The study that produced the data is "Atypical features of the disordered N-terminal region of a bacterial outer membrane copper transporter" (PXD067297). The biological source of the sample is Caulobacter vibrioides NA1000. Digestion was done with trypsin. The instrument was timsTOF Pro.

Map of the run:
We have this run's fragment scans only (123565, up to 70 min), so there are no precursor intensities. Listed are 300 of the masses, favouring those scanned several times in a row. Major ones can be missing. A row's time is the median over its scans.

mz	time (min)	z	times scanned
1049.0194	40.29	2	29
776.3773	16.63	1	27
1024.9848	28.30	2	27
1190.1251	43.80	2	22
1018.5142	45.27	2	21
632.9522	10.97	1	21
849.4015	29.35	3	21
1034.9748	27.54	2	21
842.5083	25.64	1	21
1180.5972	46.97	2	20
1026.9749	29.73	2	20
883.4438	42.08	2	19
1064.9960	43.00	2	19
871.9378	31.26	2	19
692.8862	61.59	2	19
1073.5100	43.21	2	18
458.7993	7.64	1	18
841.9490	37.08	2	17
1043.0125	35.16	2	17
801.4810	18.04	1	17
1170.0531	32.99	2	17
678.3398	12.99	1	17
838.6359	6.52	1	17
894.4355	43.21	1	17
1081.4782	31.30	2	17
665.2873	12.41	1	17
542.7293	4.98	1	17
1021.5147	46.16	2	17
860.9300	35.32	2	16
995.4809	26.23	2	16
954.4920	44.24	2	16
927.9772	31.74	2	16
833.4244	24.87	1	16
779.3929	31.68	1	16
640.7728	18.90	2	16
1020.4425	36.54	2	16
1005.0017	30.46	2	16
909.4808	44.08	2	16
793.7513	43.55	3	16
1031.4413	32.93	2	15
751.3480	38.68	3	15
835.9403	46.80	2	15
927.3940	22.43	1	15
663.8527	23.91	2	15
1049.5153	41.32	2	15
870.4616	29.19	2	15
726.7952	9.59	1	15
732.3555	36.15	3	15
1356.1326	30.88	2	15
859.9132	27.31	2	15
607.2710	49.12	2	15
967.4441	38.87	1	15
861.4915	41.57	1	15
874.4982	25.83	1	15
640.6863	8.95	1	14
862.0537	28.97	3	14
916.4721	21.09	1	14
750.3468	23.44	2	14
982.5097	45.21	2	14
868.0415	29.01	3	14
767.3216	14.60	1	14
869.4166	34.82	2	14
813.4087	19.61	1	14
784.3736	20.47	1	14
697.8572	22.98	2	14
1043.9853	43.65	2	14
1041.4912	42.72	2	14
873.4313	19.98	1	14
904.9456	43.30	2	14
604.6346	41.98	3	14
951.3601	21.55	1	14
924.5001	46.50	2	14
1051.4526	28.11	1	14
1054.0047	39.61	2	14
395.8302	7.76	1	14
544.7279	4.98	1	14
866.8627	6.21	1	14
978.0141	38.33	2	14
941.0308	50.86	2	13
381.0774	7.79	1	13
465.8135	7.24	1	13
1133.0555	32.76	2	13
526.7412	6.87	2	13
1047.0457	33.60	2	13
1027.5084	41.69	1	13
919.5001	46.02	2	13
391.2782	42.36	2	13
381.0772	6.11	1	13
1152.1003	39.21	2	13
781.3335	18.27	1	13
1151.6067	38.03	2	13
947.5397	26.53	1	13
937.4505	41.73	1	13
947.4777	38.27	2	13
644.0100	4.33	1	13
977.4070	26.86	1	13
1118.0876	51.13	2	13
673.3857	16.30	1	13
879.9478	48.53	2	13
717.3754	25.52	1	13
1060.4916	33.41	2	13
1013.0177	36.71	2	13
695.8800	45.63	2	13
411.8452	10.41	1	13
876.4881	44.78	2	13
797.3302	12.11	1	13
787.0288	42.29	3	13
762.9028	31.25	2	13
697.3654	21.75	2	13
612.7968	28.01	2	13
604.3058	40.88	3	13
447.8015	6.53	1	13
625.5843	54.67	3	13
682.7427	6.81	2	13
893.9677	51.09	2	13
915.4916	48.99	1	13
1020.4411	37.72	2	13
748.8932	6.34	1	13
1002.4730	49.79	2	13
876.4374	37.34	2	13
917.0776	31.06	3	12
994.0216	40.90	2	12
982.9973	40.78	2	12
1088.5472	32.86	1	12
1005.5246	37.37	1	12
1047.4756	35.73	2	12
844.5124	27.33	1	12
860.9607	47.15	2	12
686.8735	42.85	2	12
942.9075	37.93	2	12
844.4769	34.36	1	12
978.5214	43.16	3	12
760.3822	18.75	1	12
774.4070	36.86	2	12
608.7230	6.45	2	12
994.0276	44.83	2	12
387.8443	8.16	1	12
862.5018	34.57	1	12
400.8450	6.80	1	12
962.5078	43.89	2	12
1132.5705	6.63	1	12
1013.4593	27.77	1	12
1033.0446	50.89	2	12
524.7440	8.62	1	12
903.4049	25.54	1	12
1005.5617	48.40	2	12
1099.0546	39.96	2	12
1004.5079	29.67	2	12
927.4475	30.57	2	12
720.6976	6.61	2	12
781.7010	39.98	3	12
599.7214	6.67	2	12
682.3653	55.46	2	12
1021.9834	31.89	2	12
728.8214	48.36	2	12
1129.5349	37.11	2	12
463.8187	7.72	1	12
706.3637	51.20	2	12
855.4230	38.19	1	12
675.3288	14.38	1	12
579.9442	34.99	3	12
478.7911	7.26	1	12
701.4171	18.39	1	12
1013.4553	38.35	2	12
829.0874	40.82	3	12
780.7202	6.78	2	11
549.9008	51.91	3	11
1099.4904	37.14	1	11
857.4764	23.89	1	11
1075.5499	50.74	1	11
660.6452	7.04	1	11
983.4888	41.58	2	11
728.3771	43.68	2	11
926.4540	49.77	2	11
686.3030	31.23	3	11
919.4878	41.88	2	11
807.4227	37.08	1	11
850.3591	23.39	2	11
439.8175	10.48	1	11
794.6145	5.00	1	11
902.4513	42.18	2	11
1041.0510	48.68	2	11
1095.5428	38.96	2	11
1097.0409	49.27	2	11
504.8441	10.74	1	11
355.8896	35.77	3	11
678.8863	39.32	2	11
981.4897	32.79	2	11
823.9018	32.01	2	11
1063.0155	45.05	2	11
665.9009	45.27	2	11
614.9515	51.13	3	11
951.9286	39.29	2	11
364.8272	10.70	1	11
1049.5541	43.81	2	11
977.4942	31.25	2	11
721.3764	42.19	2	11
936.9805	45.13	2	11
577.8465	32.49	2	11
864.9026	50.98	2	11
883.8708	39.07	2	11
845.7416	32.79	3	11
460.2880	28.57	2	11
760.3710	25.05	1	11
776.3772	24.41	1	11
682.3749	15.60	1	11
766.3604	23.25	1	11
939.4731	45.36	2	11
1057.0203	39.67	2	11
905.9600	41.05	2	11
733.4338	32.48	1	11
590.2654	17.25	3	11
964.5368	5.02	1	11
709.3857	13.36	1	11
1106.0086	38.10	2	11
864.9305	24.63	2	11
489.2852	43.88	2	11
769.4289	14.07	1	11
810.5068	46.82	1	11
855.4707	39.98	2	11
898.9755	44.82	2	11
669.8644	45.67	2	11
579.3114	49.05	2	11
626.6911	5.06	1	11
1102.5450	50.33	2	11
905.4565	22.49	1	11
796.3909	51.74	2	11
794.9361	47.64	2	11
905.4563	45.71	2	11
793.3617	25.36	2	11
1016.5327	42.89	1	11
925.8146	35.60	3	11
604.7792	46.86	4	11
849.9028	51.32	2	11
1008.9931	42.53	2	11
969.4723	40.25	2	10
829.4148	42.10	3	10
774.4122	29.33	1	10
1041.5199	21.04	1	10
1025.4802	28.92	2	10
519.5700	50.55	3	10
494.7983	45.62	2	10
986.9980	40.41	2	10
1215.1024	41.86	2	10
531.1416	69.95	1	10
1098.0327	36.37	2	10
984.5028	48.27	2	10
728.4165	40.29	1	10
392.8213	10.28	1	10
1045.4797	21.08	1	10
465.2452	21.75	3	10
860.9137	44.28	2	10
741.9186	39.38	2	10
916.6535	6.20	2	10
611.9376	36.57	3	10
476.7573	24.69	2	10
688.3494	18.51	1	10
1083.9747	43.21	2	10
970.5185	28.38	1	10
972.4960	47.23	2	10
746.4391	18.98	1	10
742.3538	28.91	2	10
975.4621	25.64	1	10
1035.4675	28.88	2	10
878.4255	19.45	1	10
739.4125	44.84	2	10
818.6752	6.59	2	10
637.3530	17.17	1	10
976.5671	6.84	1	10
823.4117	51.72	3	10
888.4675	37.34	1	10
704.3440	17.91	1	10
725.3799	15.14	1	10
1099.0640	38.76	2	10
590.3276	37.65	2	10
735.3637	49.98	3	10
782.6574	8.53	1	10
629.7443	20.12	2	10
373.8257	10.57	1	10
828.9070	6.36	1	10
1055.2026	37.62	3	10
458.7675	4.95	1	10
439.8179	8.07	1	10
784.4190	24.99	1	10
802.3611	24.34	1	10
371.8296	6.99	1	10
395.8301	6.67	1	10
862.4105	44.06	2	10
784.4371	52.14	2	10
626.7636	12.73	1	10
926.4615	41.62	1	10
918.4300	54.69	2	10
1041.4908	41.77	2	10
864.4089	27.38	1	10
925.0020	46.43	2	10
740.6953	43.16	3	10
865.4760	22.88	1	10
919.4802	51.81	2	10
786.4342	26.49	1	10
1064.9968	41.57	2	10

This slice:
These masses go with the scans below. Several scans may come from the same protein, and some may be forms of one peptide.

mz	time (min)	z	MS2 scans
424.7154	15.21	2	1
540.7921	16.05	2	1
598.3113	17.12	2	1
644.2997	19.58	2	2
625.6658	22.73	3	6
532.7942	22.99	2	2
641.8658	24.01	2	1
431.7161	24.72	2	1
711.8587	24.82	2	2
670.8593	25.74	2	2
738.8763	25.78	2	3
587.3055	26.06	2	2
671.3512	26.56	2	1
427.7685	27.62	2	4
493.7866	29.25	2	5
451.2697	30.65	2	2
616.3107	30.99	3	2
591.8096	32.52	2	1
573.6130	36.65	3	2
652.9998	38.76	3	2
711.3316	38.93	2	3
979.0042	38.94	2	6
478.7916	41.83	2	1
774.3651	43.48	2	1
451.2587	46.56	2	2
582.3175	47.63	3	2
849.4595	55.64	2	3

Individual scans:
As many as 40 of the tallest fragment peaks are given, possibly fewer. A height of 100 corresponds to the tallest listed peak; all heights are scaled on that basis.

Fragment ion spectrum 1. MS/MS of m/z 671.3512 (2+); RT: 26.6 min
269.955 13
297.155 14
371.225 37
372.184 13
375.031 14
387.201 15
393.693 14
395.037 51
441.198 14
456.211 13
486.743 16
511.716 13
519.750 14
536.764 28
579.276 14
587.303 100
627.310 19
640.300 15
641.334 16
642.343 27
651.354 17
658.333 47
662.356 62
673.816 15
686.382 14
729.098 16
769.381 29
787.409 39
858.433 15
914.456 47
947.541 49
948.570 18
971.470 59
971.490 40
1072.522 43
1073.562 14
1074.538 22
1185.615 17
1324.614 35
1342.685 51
Top candidate: GVLTGGAQAPDLN[Deamidated]K
Match confidence: high, 85%
Ion assignments: [(587.303, "y5"), (662.356, "parent-H2O++"), (971.470, "y10"), (658.333, "y6"), (914.456, "y9"), (1072.522, "y11"), (371.225, "b4"), (769.381, "y7-NH3"), (536.764, "y11++"), (1185.615, "y12"), (297.155, "internal-QAP"), (393.693, "y7++"), (441.198, "internal-PDLN[Deamidated]")]

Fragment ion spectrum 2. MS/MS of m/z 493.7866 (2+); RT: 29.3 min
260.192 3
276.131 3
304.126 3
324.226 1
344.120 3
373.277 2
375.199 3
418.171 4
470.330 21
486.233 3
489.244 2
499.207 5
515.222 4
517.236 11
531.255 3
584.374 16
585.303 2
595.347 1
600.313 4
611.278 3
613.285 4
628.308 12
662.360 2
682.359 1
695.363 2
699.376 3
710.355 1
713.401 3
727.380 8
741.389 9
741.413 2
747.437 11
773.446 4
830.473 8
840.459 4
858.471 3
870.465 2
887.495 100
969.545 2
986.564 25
Top candidate: VGT[Dehydrated]YNPLLK
Match confidence: high, 90%
Ion assignments: [(887.495, "y8"), (986.564, "parent"), (470.330, "y4"), (584.374, "y5"), (747.437, "y6"), (517.236, "b5"), (727.380, "b7"), (830.473, "y7"), (418.171, "internal-GT[Dehydrated]YN"), (840.459, "b8"), (260.192, "y2"), (699.376, "a7"), (304.126, "internal-GT[Dehydrated]Y"), (489.244, "a5"), (870.465, "y8-NH3"), (373.277, "y3"), (324.226, "internal-PLL"), (710.355, "b7-NH3")]

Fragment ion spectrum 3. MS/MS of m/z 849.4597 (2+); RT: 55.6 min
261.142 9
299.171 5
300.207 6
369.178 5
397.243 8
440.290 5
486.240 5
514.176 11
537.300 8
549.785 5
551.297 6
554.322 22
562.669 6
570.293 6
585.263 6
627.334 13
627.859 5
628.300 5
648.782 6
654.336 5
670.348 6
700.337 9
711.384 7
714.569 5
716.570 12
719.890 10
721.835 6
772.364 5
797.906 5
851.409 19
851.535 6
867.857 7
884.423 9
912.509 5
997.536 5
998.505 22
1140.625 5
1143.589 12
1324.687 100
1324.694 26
Top candidate: IAVGVNPPYDLNAIIE
Match confidence: moderate, 75%
Ion assignments: [(1324.687, "b13"), (554.322, "b6"), (261.142, "y2"), (537.300, "b6-NH3"), (299.171, "internal-LNA"), (440.290, "b5")]

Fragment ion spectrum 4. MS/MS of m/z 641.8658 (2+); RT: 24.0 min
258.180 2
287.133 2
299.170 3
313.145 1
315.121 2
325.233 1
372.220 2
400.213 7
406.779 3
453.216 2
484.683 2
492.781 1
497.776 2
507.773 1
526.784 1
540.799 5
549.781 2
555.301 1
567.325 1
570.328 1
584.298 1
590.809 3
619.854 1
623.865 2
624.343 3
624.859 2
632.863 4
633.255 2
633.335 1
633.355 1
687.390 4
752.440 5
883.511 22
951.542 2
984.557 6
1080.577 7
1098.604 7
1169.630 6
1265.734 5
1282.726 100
Top candidate: LANTPVRPTWK
Match confidence: very high, 99%
Ion assignments: [(1282.726, "parent"), (883.511, "y7"), (1080.577, "y9-H2O"), (1098.604, "y9"), (400.213, "b4"), (1169.630, "y10"), (984.557, "y8"), (752.440, "b7"), (540.799, "y9-H2O++"), (687.390, "y5"), (632.863, "parent-H2O++"), (299.170, "b3"), (372.220, "a4"), (287.133, "internal-ANT"), (492.781, "y8++"), (633.355, "parent-NH3++")]

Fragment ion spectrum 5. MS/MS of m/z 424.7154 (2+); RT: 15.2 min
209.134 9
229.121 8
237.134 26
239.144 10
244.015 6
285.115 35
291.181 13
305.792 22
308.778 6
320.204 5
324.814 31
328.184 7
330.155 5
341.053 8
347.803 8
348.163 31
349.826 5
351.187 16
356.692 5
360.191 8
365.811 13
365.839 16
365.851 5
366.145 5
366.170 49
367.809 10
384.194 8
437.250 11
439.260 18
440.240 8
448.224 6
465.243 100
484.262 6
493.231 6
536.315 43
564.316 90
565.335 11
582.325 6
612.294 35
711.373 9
Top candidate: HVEVVHE
Match confidence: very high, 98%
Ion assignments: [(465.243, "b4"), (564.316, "b5"), (366.170, "b3"), (536.315, "a5"), (612.294, "y5"), (285.115, "y2"), (348.163, "b3-H2O"), (237.134, "b2"), (351.187, "b6++"), (437.250, "a4"), (711.373, "y6"), (384.194, "y3"), (328.184, "internal-VEV")]

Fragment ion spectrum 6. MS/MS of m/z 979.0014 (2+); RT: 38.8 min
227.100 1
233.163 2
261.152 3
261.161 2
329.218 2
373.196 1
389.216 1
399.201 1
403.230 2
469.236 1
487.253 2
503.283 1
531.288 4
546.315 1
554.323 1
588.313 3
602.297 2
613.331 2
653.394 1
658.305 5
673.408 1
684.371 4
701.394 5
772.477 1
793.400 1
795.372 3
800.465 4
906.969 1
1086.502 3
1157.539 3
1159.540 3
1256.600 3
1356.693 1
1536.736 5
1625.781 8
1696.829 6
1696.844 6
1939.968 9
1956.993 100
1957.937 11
Top candidate: FLAAQGLVAW[Trp->Kynurenin]THGNNPEK
Match confidence: high, 85%
Ion assignments: [(1956.993, "parent"), (1625.781, "y15"), (1696.844, "y16"), (701.394, "b7"), (1536.736, "y14-H2O"), (658.305, "y6"), (800.465, "b8"), (531.288, "b5"), (684.371, "b7-NH3"), (588.313, "b6"), (1157.539, "y10"), (1086.502, "y9"), (795.372, "y7"), (1256.600, "y11"), (487.253, "y4"), (403.230, "b4"), (233.163, "a2"), (261.161, "b2"), (469.236, "y4-H2O"), (1356.693, "b13")]

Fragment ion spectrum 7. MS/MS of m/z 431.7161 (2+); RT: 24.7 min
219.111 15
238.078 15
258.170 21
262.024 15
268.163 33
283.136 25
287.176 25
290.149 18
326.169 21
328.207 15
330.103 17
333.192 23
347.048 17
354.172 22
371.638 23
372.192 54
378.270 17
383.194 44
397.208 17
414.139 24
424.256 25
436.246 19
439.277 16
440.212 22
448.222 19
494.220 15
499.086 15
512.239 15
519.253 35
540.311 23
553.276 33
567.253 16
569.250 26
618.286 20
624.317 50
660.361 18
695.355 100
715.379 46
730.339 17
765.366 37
Top candidate: no reliable match

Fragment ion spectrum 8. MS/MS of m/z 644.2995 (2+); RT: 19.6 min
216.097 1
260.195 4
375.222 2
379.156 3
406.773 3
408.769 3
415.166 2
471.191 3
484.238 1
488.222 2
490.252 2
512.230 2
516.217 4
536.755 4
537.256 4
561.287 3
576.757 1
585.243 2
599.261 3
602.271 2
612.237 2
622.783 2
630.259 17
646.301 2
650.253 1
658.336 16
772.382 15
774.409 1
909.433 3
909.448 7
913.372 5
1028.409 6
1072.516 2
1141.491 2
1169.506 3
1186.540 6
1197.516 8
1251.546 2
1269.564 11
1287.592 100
Top candidate: TNYHNPADDLK
Match confidence: very high, 99%
Ion assignments: [(1287.592, "parent"), (630.259, "b5"), (658.336, "y6"), (772.382, "y7"), (909.448, "y8"), (1028.409, "b9"), (1186.540, "y10"), (913.372, "b8"), (537.256, "y9++ iso1"), (260.195, "y2"), (536.755, "y9++"), (516.217, "b4"), (561.287, "y5"), (1169.506, "y10-NH3"), (379.156, "b3"), (375.222, "y3"), (512.230, "internal-PADDL"), (1141.491, "b10"), (1072.516, "y9"), (488.222, "a4"), (490.252, "y4"), (216.097, "b2")]

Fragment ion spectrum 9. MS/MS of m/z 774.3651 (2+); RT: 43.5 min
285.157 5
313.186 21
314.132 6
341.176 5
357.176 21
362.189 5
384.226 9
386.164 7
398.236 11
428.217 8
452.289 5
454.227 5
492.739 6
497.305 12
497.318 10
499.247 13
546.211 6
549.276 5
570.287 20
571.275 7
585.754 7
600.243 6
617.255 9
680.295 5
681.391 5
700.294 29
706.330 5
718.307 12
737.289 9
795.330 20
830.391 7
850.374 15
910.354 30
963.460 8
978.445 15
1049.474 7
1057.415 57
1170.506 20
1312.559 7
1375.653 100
Top candidate: DQLAAAPDFDAATLE
Match confidence: high, 85%
Ion assignments: [(357.176, "b3"), (570.287, "b6"), (978.445, "y9"), (499.247, "b5"), (428.217, "b4"), (1049.474, "y10"), (362.189, "y3")]

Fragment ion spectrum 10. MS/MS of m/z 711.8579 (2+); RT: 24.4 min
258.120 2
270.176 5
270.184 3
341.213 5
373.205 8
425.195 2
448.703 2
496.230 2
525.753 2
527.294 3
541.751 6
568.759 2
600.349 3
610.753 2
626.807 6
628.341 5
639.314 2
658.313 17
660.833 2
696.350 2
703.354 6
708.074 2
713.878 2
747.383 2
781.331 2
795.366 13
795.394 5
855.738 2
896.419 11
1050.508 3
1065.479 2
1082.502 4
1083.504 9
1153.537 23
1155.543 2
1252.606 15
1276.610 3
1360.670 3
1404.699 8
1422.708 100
Top candidate: GLVAWTHGNNPEK
Match confidence: very high, 99%
Ion assignments: [(1422.708, "parent"), (1153.537, "y10"), (658.313, "y6"), (1252.606, "y11"), (795.366, "y7"), (896.419, "y8"), (373.205, "y3"), (703.354, "parent-NH3++"), (626.807, "y11++"), (541.751, "y9++"), (341.213, "b4"), (628.341, "b6"), (1082.502, "y9"), (1050.508, "b10"), (1276.610, "b12"), (270.184, "b3"), (527.294, "b5"), (600.349, "a6"), (258.120, "internal-AW"), (525.753, "b10++"), (1065.479, "y9-NH3"), (568.759, "y10-NH3++"), (747.383, "b7-H2O"), (496.230, "internal-AWTH")]

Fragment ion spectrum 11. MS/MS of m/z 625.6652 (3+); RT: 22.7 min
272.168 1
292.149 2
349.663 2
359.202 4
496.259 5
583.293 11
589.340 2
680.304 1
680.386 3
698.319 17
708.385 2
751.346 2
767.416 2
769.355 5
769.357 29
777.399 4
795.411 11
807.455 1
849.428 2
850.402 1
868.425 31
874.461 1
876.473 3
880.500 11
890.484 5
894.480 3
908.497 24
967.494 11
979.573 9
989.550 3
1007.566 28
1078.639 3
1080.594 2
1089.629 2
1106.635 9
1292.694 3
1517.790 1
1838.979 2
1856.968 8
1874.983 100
Top candidate: KRPYYSIVVADSHSPR
Match confidence: very high, 99%
Ion assignments: [(1874.983, "parent"), (868.425, "y8"), (769.357, "y7"), (1007.566, "b8"), (908.497, "b7"), (698.319, "y6"), (583.293, "y5"), (795.411, "b6"), (967.494, "y9"), (880.500, "a7"), (979.573, "a8"), (1106.635, "b9"), (890.484, "b7-H2O"), (496.259, "y4"), (777.399, "b6-H2O"), (359.202, "y3"), (989.550, "b8-H2O"), (1078.639, "a9"), (1292.694, "b11"), (680.386, "a5"), (292.149, "y5++"), (349.663, "y6++"), (589.340, "b10++"), (767.416, "a6"), (751.346, "y7-H2O"), (708.385, "b5"), (680.304, "y6-H2O"), (272.168, "y2")]

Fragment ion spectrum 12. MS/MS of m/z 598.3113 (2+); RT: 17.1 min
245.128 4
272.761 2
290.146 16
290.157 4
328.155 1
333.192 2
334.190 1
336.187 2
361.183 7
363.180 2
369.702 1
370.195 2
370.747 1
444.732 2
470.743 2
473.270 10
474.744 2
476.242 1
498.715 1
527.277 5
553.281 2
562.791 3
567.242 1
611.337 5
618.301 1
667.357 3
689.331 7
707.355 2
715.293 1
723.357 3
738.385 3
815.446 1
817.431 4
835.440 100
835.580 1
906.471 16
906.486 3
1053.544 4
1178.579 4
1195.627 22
Top candidate: AAFAPAGHPSAAK
Match confidence: very high, 99%
Ion assignments: [(835.440, "y9"), (290.146, "b3"), (473.270, "y5"), (361.183, "b4"), (527.277, "y11++"), (817.431, "y9-H2O"), (1053.544, "y11"), (738.385, "y8"), (667.357, "y7"), (723.357, "b8"), (906.486, "y10"), (562.791, "y12++"), (444.732, "y10-H2O++"), (333.192, "a4"), (369.702, "y8++")]

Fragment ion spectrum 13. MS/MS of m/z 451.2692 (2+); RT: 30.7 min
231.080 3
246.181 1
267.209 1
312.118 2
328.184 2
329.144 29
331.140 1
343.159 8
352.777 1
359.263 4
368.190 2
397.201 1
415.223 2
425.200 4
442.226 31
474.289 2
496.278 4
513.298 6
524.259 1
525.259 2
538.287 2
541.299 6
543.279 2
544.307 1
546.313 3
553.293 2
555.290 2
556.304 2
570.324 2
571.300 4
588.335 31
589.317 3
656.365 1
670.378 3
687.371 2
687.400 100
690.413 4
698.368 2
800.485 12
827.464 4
Top candidate: TLVNDLVK
Match confidence: very high, 99%
Ion assignments: [(687.400, "y6"), (588.335, "y5"), (442.226, "internal-LVND"), (329.144, "internal-VND"), (800.485, "y7"), (343.159, "internal-NDL"), (359.263, "y3"), (571.300, "y5-NH3"), (670.378, "y6-NH3"), (525.259, "b5-H2O"), (474.289, "y4"), (328.184, "internal-DLV"), (543.279, "b5"), (570.324, "y5-H2O"), (246.181, "y2"), (656.365, "b6")]

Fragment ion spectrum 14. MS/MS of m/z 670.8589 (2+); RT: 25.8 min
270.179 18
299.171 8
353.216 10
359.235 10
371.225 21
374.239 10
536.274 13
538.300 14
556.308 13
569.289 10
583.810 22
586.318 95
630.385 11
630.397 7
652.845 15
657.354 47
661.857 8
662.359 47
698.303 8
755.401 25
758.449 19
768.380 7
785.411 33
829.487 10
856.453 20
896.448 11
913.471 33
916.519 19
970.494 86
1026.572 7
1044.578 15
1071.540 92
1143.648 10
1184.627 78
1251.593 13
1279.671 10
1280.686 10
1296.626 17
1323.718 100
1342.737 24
Compared with scan 1, this peptide measures about 0.98 Da lighter. Recurring here: that scan's b4. Shifted by that mass: scan 1's y5 to 586.318, y6 to 657.354, y9 to 913.471, y10 to 970.494, y11 to 1071.540.
Top candidate: GVLTGGAQAPDLNK
Match confidence: very high, 99%
Ion assignments: [(586.318, "y5"), (1071.540, "y11"), (970.494, "y10"), (1184.627, "y12"), (657.354, "y6"), (785.411, "y7"), (913.471, "y9"), (755.401, "b9"), (583.810, "y12-H2O++"), (371.225, "b4"), (856.453, "y8"), (270.179, "b3"), (538.300, "b7-H2O"), (536.274, "y11++"), (556.308, "b7"), (896.448, "y9-NH3"), (374.239, "y3"), (353.216, "b4-H2O"), (569.289, "y5-NH3"), (661.857, "parent-H2O++"), (768.380, "y7-NH3")]

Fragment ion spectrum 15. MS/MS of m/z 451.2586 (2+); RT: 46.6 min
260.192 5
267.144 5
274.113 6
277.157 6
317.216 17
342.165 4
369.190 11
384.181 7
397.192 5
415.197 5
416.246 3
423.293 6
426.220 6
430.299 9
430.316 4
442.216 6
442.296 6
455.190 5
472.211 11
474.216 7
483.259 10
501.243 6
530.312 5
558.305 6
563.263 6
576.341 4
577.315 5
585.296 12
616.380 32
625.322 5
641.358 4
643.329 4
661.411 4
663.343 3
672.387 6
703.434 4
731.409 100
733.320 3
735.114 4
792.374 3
Top candidate: GLDWLGLK
Match confidence: very high, 99%
Ion assignments: [(731.409, "y6"), (616.380, "y5"), (317.216, "y3"), (585.296, "b5"), (472.211, "b4"), (430.299, "y4"), (260.192, "y2"), (415.197, "internal-LDW")]

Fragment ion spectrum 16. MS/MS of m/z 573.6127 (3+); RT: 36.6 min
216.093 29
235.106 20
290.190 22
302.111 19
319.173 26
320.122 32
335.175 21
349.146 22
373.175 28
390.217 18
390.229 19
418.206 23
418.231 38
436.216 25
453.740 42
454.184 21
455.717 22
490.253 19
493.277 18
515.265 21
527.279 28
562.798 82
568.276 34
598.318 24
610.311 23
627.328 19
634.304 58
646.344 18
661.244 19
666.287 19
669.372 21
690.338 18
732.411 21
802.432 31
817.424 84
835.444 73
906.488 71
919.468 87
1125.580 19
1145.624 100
Compared with scan 12, the neutral mass is about 523.21 Da heavier. The peaks in common include that scan's y9, y10, y11++ and y12++.
Top candidate: GDFFGAAFAPAGHPSAAK
Match confidence: high, 90%
Ion assignments: [(817.424, "y9-H2O"), (562.798, "y12++"), (835.444, "y9"), (906.488, "y10"), (453.740, "y10++"), (418.231, "y9++"), (320.122, "b3"), (527.279, "y11++"), (598.318, "y13++"), (302.111, "b3-H2O"), (666.287, "b7")]

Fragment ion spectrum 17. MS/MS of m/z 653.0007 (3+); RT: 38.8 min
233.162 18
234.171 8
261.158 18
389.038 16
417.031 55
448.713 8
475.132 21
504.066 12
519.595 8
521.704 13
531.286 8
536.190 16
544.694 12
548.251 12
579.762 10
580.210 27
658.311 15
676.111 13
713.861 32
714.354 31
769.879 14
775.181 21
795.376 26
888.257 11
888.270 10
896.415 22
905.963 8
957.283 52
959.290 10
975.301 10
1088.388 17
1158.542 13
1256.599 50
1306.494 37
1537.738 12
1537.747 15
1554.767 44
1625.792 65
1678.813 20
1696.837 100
The same neutral mass as scan 6, in a different charge state and at about the same time. Shared peaks include scan 6's b2, b5, y6, y7, y11, y15 and y16.
Top candidate: FLAAQGLVAW[Trp->Kynurenin]THGNNPEK
Match confidence: high, 85%
Ion assignments: [(1696.837, "y16"), (1625.792, "y15"), (1256.599, "y11"), (1554.767, "y14"), (713.861, "y13++"), (795.376, "y7"), (896.415, "y8"), (1678.813, "y16-H2O"), (233.162, "a2"), (261.158, "b2"), (658.311, "y6"), (1537.738, "y14-NH3"), (531.286, "b5"), (905.963, "b17++"), (448.713, "y8++")]

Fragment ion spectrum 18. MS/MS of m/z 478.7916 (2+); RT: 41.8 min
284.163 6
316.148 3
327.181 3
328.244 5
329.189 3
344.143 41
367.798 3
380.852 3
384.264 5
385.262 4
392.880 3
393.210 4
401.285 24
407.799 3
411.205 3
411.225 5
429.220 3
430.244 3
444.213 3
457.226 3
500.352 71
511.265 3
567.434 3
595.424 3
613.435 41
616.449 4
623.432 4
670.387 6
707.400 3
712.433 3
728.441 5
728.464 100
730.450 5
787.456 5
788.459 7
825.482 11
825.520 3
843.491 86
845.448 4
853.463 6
Top candidate: LDDLVLLR
Match confidence: very high, 99%
Ion assignments: [(728.464, "y6"), (843.491, "y7"), (500.352, "y4"), (344.143, "b3"), (613.435, "y5"), (401.285, "y3"), (825.482, "y7-H2O"), (316.148, "a3"), (457.226, "b4")]

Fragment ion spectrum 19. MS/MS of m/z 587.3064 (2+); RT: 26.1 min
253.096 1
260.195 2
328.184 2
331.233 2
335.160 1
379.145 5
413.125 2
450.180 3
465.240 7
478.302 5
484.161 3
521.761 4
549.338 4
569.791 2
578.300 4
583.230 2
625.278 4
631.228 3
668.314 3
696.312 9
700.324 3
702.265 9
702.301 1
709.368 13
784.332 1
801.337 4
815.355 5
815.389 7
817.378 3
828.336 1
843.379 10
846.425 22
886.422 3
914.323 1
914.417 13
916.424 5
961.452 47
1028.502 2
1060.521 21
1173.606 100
Top candidate: LVDHC[Carbamidomethyl]AFALK
Match confidence: very high, 99%
Ion assignments: [(1173.606, "parent"), (961.452, "y8"), (846.425, "y7"), (1060.521, "y9"), (709.368, "y6"), (914.417, "b8"), (843.379, "b7"), (696.312, "b6"), (815.389, "a7"), (465.240, "b4"), (478.302, "y4"), (379.145, "internal-C[Carbamidomethyl]AF"), (521.761, "y9-H2O++"), (625.278, "b5"), (549.338, "y5"), (578.300, "parent-H2O++"), (450.180, "internal-C[Carbamidomethyl]AFA"), (484.161, "internal-DHC[Carbamidomethyl]A"), (886.422, "a8"), (668.314, "a6"), (331.233, "y3"), (328.184, "b3"), (413.125, "internal-DHC[Carbamidomethyl]"), (260.195, "y2")]

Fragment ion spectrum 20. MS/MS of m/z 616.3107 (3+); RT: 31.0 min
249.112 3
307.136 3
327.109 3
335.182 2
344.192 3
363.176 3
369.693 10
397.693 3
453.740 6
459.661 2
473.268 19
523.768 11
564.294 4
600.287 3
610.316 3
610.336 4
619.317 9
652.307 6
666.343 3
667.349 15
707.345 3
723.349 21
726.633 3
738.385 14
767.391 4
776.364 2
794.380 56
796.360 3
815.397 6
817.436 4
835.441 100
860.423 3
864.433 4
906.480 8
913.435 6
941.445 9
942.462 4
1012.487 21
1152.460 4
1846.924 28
Relative to scan 16, the neutral mass is about 128.09 Da heavier. Recurring here: scan 16's y9, y10 and y10++. Shifted by that mass: scan 16's b7 to 794.380 (b8 here).
Top candidate: KGDFFGAAFAPAGHPSAAK
Match confidence: very high, 99%
Ion assignments: [(835.441, "y9"), (794.380, "b8"), (1846.924, "parent"), (1012.487, "b10"), (723.349, "b7"), (473.268, "y5"), (667.349, "y7"), (738.385, "y8"), (369.693, "y8++"), (941.445, "b9"), (906.480, "y10"), (815.397, "b17++"), (652.307, "b6"), (453.740, "y10++"), (610.336, "y6"), (817.436, "y9-H2O"), (397.693, "b8++"), (363.176, "internal-PAGH"), (610.316, "parent-H2O+++"), (776.364, "b8-H2O")]

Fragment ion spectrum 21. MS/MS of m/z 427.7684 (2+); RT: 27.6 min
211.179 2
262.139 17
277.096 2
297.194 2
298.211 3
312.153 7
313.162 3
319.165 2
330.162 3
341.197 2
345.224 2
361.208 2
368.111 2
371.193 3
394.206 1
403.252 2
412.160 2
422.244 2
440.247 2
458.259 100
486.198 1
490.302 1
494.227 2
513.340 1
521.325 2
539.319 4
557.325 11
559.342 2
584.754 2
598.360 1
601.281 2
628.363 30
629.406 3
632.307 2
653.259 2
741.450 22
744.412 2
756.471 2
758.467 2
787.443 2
Top candidate: ILAVPVDK
Match confidence: very high, 99%
Ion assignments: [(458.259, "y4"), (628.363, "y6"), (741.450, "y7"), (262.139, "y2"), (557.325, "y5"), (312.153, "internal-PVD"), (539.319, "y5-H2O"), (298.211, "b3"), (440.247, "y4-H2O"), (361.208, "y3")]

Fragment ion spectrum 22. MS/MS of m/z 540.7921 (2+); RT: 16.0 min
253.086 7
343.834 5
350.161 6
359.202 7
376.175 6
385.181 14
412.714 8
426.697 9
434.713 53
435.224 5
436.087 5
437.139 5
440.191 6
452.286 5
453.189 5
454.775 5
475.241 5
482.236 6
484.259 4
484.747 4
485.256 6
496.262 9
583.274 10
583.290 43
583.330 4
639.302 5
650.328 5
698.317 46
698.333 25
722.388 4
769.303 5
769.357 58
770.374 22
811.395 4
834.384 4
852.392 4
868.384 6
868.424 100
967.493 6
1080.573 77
Compared with scan 11, the neutral mass is about 794.40 Da lighter. Shared peaks include that scan's y3, y4, y5, y6, y7, y8 and y9.
Top candidate: IVVADSHSPR
Match confidence: very high, 99%
Ion assignments: [(868.424, "y8"), (1080.573, "parent"), (769.357, "y7"), (434.713, "y8++"), (698.317, "y6"), (583.290, "y5"), (385.181, "y7++"), (496.262, "y4"), (359.202, "y3"), (967.493, "y9"), (376.175, "y7-H2O++"), (475.241, "y9-H2O++"), (484.259, "y9++"), (722.388, "b7")]

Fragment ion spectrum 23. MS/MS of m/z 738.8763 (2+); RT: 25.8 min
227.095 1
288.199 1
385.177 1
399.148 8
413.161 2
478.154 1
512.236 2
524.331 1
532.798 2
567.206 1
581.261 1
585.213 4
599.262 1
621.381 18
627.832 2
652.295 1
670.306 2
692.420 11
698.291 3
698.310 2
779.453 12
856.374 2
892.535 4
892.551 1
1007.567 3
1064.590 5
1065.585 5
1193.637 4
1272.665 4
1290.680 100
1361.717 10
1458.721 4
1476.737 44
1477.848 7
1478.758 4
Top candidate: DAPEGDLSAPHVIR
Match confidence: very high, 99%
Ion assignments: [(1290.680, "y12"), (1476.737, "parent"), (621.381, "y5"), (779.453, "y7"), (692.420, "y6"), (1361.717, "y13"), (399.148, "internal-PEGD"), (1065.585, "y10 iso1"), (1064.590, "y10"), (1272.665, "y12-H2O"), (892.535, "y8"), (1193.637, "y11"), (585.213, "b6"), (1007.567, "y9"), (698.291, "b7"), (670.306, "a7"), (532.798, "y10++"), (512.236, "internal-PEGDL"), (856.374, "b9"), (413.161, "b4"), (288.199, "y2"), (524.331, "y4"), (567.206, "b6-H2O")]

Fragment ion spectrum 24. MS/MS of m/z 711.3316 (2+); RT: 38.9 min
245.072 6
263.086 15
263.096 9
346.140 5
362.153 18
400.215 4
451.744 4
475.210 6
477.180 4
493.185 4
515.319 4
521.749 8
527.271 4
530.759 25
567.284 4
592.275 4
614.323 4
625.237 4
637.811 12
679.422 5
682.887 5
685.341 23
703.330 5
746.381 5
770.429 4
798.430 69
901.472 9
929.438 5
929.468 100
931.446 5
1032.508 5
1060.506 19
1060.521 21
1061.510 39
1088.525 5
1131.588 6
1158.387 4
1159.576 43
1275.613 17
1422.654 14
Top candidate: C[Carbamidomethyl]RPIGTLMMVDE
Match confidence: very high, 99%
Ion assignments: [(929.468, "b8"), (798.430, "b7"), (1159.576, "b10"), (530.759, "b9++"), (685.341, "b6"), (1060.506, "b9"), (362.153, "y3"), (263.086, "y2"), (637.811, "b11++"), (901.472, "a8"), (521.749, "b9-H2O++"), (245.072, "y2-H2O"), (346.140, "internal-MVD"), (1032.508, "a9"), (477.180, "internal-MMVD"), (770.429, "a7"), (527.271, "b4")]

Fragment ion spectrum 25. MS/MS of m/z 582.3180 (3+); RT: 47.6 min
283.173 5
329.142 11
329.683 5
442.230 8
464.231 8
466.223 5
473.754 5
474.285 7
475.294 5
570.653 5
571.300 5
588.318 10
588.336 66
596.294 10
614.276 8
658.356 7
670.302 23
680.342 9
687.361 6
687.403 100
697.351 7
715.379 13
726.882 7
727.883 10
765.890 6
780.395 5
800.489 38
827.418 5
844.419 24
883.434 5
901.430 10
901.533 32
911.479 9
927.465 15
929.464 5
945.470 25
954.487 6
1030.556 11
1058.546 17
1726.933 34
Compared with scan 13, this peptide measures about 843.41 Da heavier. Recurring here: scan 13's y4, y5, y6 and y7.
Top candidate: FKGPLDGETLVNDLVK
Match confidence: high, 90%
Ion assignments: [(687.403, "y6"), (588.336, "y5"), (800.489, "y7"), (901.533, "y8"), (945.470, "b9"), (844.419, "b8"), (1058.546, "b10"), (927.465, "b9-H2O"), (715.379, "b7"), (1030.556, "a10"), (442.230, "internal-LVND"), (464.231, "b9-H2O++"), (474.285, "y4"), (658.356, "b6"), (726.882, "y14-NH3++"), (571.300, "y5-NH3"), (329.683, "b6++")]

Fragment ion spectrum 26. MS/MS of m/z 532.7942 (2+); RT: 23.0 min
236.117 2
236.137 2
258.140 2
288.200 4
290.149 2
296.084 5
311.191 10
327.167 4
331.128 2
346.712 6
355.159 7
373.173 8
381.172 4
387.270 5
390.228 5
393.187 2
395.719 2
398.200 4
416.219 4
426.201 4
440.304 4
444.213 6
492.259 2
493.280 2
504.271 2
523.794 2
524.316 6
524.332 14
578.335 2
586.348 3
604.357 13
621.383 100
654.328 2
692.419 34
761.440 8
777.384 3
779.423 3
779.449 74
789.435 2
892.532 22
Compared with scan 23, this peptide measures about 412.16 Da lighter. Recurring here: that scan's y2, y4, y5, y6, y7 and y8. Moved by the same mass: that scan's b9 to 444.213 (b5 here).
Top candidate: GDLSAPHVIR
Match confidence: very high, 99%
Ion assignments: [(621.383, "y5"), (779.449, "y7"), (692.419, "y6"), (892.532, "y8"), (524.332, "y4"), (604.357, "y5-NH3"), (311.191, "y5++"), (373.173, "b4"), (761.440, "y7-H2O"), (355.159, "b4-H2O"), (346.712, "y6++"), (444.213, "b5"), (390.228, "y7++"), (387.270, "y3"), (426.201, "b5-H2O"), (288.200, "y2"), (777.384, "b8"), (393.187, "internal-SAPH"), (258.140, "a3"), (523.794, "parent-H2O++")]

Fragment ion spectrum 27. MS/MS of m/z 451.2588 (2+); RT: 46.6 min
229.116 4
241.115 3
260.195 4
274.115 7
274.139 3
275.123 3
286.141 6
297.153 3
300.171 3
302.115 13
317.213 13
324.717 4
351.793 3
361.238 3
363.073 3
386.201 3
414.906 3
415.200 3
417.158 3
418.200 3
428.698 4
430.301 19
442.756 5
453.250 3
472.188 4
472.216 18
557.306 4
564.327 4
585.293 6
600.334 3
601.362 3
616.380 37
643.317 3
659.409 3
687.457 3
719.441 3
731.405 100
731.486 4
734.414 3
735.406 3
Same precursor as scan 15 and at about the same time. Shared peaks include that scan's b4, b5, y2, y3, y4, y5 and y6.
Top candidate: GLDWLGLK
Match confidence: very high, 99%
Ion assignments: [(731.405, "y6"), (616.380, "y5"), (430.301, "y4"), (472.216, "b4"), (317.213, "y3"), (585.293, "b5"), (286.141, "b3"), (260.195, "y2"), (229.116, "internal-LD"), (557.306, "a5"), (300.171, "internal-WL")]

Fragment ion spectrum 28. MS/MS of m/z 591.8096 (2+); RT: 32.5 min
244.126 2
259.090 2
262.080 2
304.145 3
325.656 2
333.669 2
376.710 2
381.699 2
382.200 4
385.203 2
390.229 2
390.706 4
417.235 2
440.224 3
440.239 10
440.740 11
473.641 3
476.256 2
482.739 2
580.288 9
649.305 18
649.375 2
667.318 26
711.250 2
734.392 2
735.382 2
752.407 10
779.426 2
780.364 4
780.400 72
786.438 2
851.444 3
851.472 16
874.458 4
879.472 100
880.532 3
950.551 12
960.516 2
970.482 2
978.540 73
Top candidate: RPYYSIVVAD
Match confidence: very high, 98%
Ion assignments: [(879.472, "b7"), (978.540, "b8"), (780.400, "b6"), (667.318, "b5"), (649.305, "b5-H2O"), (851.472, "a7"), (440.740, "b7++ iso1"), (440.239, "b7++"), (752.407, "a6"), (580.288, "b4"), (390.706, "b6++"), (381.699, "b6-H2O++")]

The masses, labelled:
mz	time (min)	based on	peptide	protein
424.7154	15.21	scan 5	HVEVVHE	gltX
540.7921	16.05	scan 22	IVVADSHSPR	rpsP
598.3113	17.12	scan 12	AAFAPAGHPSAAK	Aminopeptidase (A0A0H3CBT6)
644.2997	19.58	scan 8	TNYHNPADDLK	Aminopeptidase (A0A0H3CBT6)
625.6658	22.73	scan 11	KRPYYSIVVADSHSPR	rpsP
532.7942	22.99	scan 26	GDLSAPHVIR	gltX
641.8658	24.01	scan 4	LANTPVRPTWK	Aminopeptidase (A0A0H3CBT6)
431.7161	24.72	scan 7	no label	-
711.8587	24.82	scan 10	GLVAWTHGNNPEK	rpsP
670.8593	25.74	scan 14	GVLTGGAQAPDLNK	gltX
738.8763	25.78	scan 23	DAPEGDLSAPHVIR	gltX
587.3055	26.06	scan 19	LVDHC[Carbamidomethyl]AFALK	gltX
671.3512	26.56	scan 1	GVLTGGAQAPDLN[Deamidated]K	gltX
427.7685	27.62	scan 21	ILAVPVDK	ppa
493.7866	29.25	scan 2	VGT[Dehydrated]YNPLLK	rpsP
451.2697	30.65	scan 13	TLVNDLVK	gltX
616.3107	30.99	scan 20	KGDFFGAAFAPAGHPSAAK	Aminopeptidase (A0A0H3CBT6)
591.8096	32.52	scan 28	RPYYSIVVAD	rpsP
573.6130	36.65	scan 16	GDFFGAAFAPAGHPSAAK	Aminopeptidase (A0A0H3CBT6)
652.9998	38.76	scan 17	FLAAQGLVAW[Trp->Kynurenin]THGNNPEK	rpsP
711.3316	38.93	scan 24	C[Carbamidomethyl]RPIGTLMMVDE	ppa
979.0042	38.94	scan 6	FLAAQGLVAW[Trp->Kynurenin]THGNNPEK	rpsP
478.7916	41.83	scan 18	LDDLVLLR	gltX
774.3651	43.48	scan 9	DQLAAAPDFDAATLE	gltX
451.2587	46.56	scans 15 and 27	GLDWLGLK	gltX
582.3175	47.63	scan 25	FKGPLDGETLVNDLVK	gltX
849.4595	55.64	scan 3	IAVGVNPPYDLNAIIE (uncertain)	ppa, if the peptide is right

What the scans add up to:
- Scans 1, 5, 9, 13, 14, 15, 18, 19, 23, 25, 26 and 27: 10 peptides of Glutamate--tRNA ligase (gltX, Q9A721). These scans cover residues 66-73, 88-94, 131-160, 170-177, 362-371, 398-412 and 435-448 of its 470 residues.
- Scans 2, 6, 10, 11, 17, 22 and 28: 6 peptides of Small ribosomal subunit protein bS16 (rpsP, B8GVS9). These scans cover residues 13-28, 36-44 and 75-92 of its 165 residues.
- Scans 4, 8, 12, 16 and 20: 5 peptides of Aminopeptidase (CCNA_02933, A0A0H3CBT6). These scans cover residues 510-520 and 542-571 of its 571 residues.
- Scans 21 and 24: 2 peptides of Inorganic pyrophosphatase (ppa, Q9AC20). These scans cover residues 88-99 and 106-113 of its 177 residues. Scan 3 may belong here too.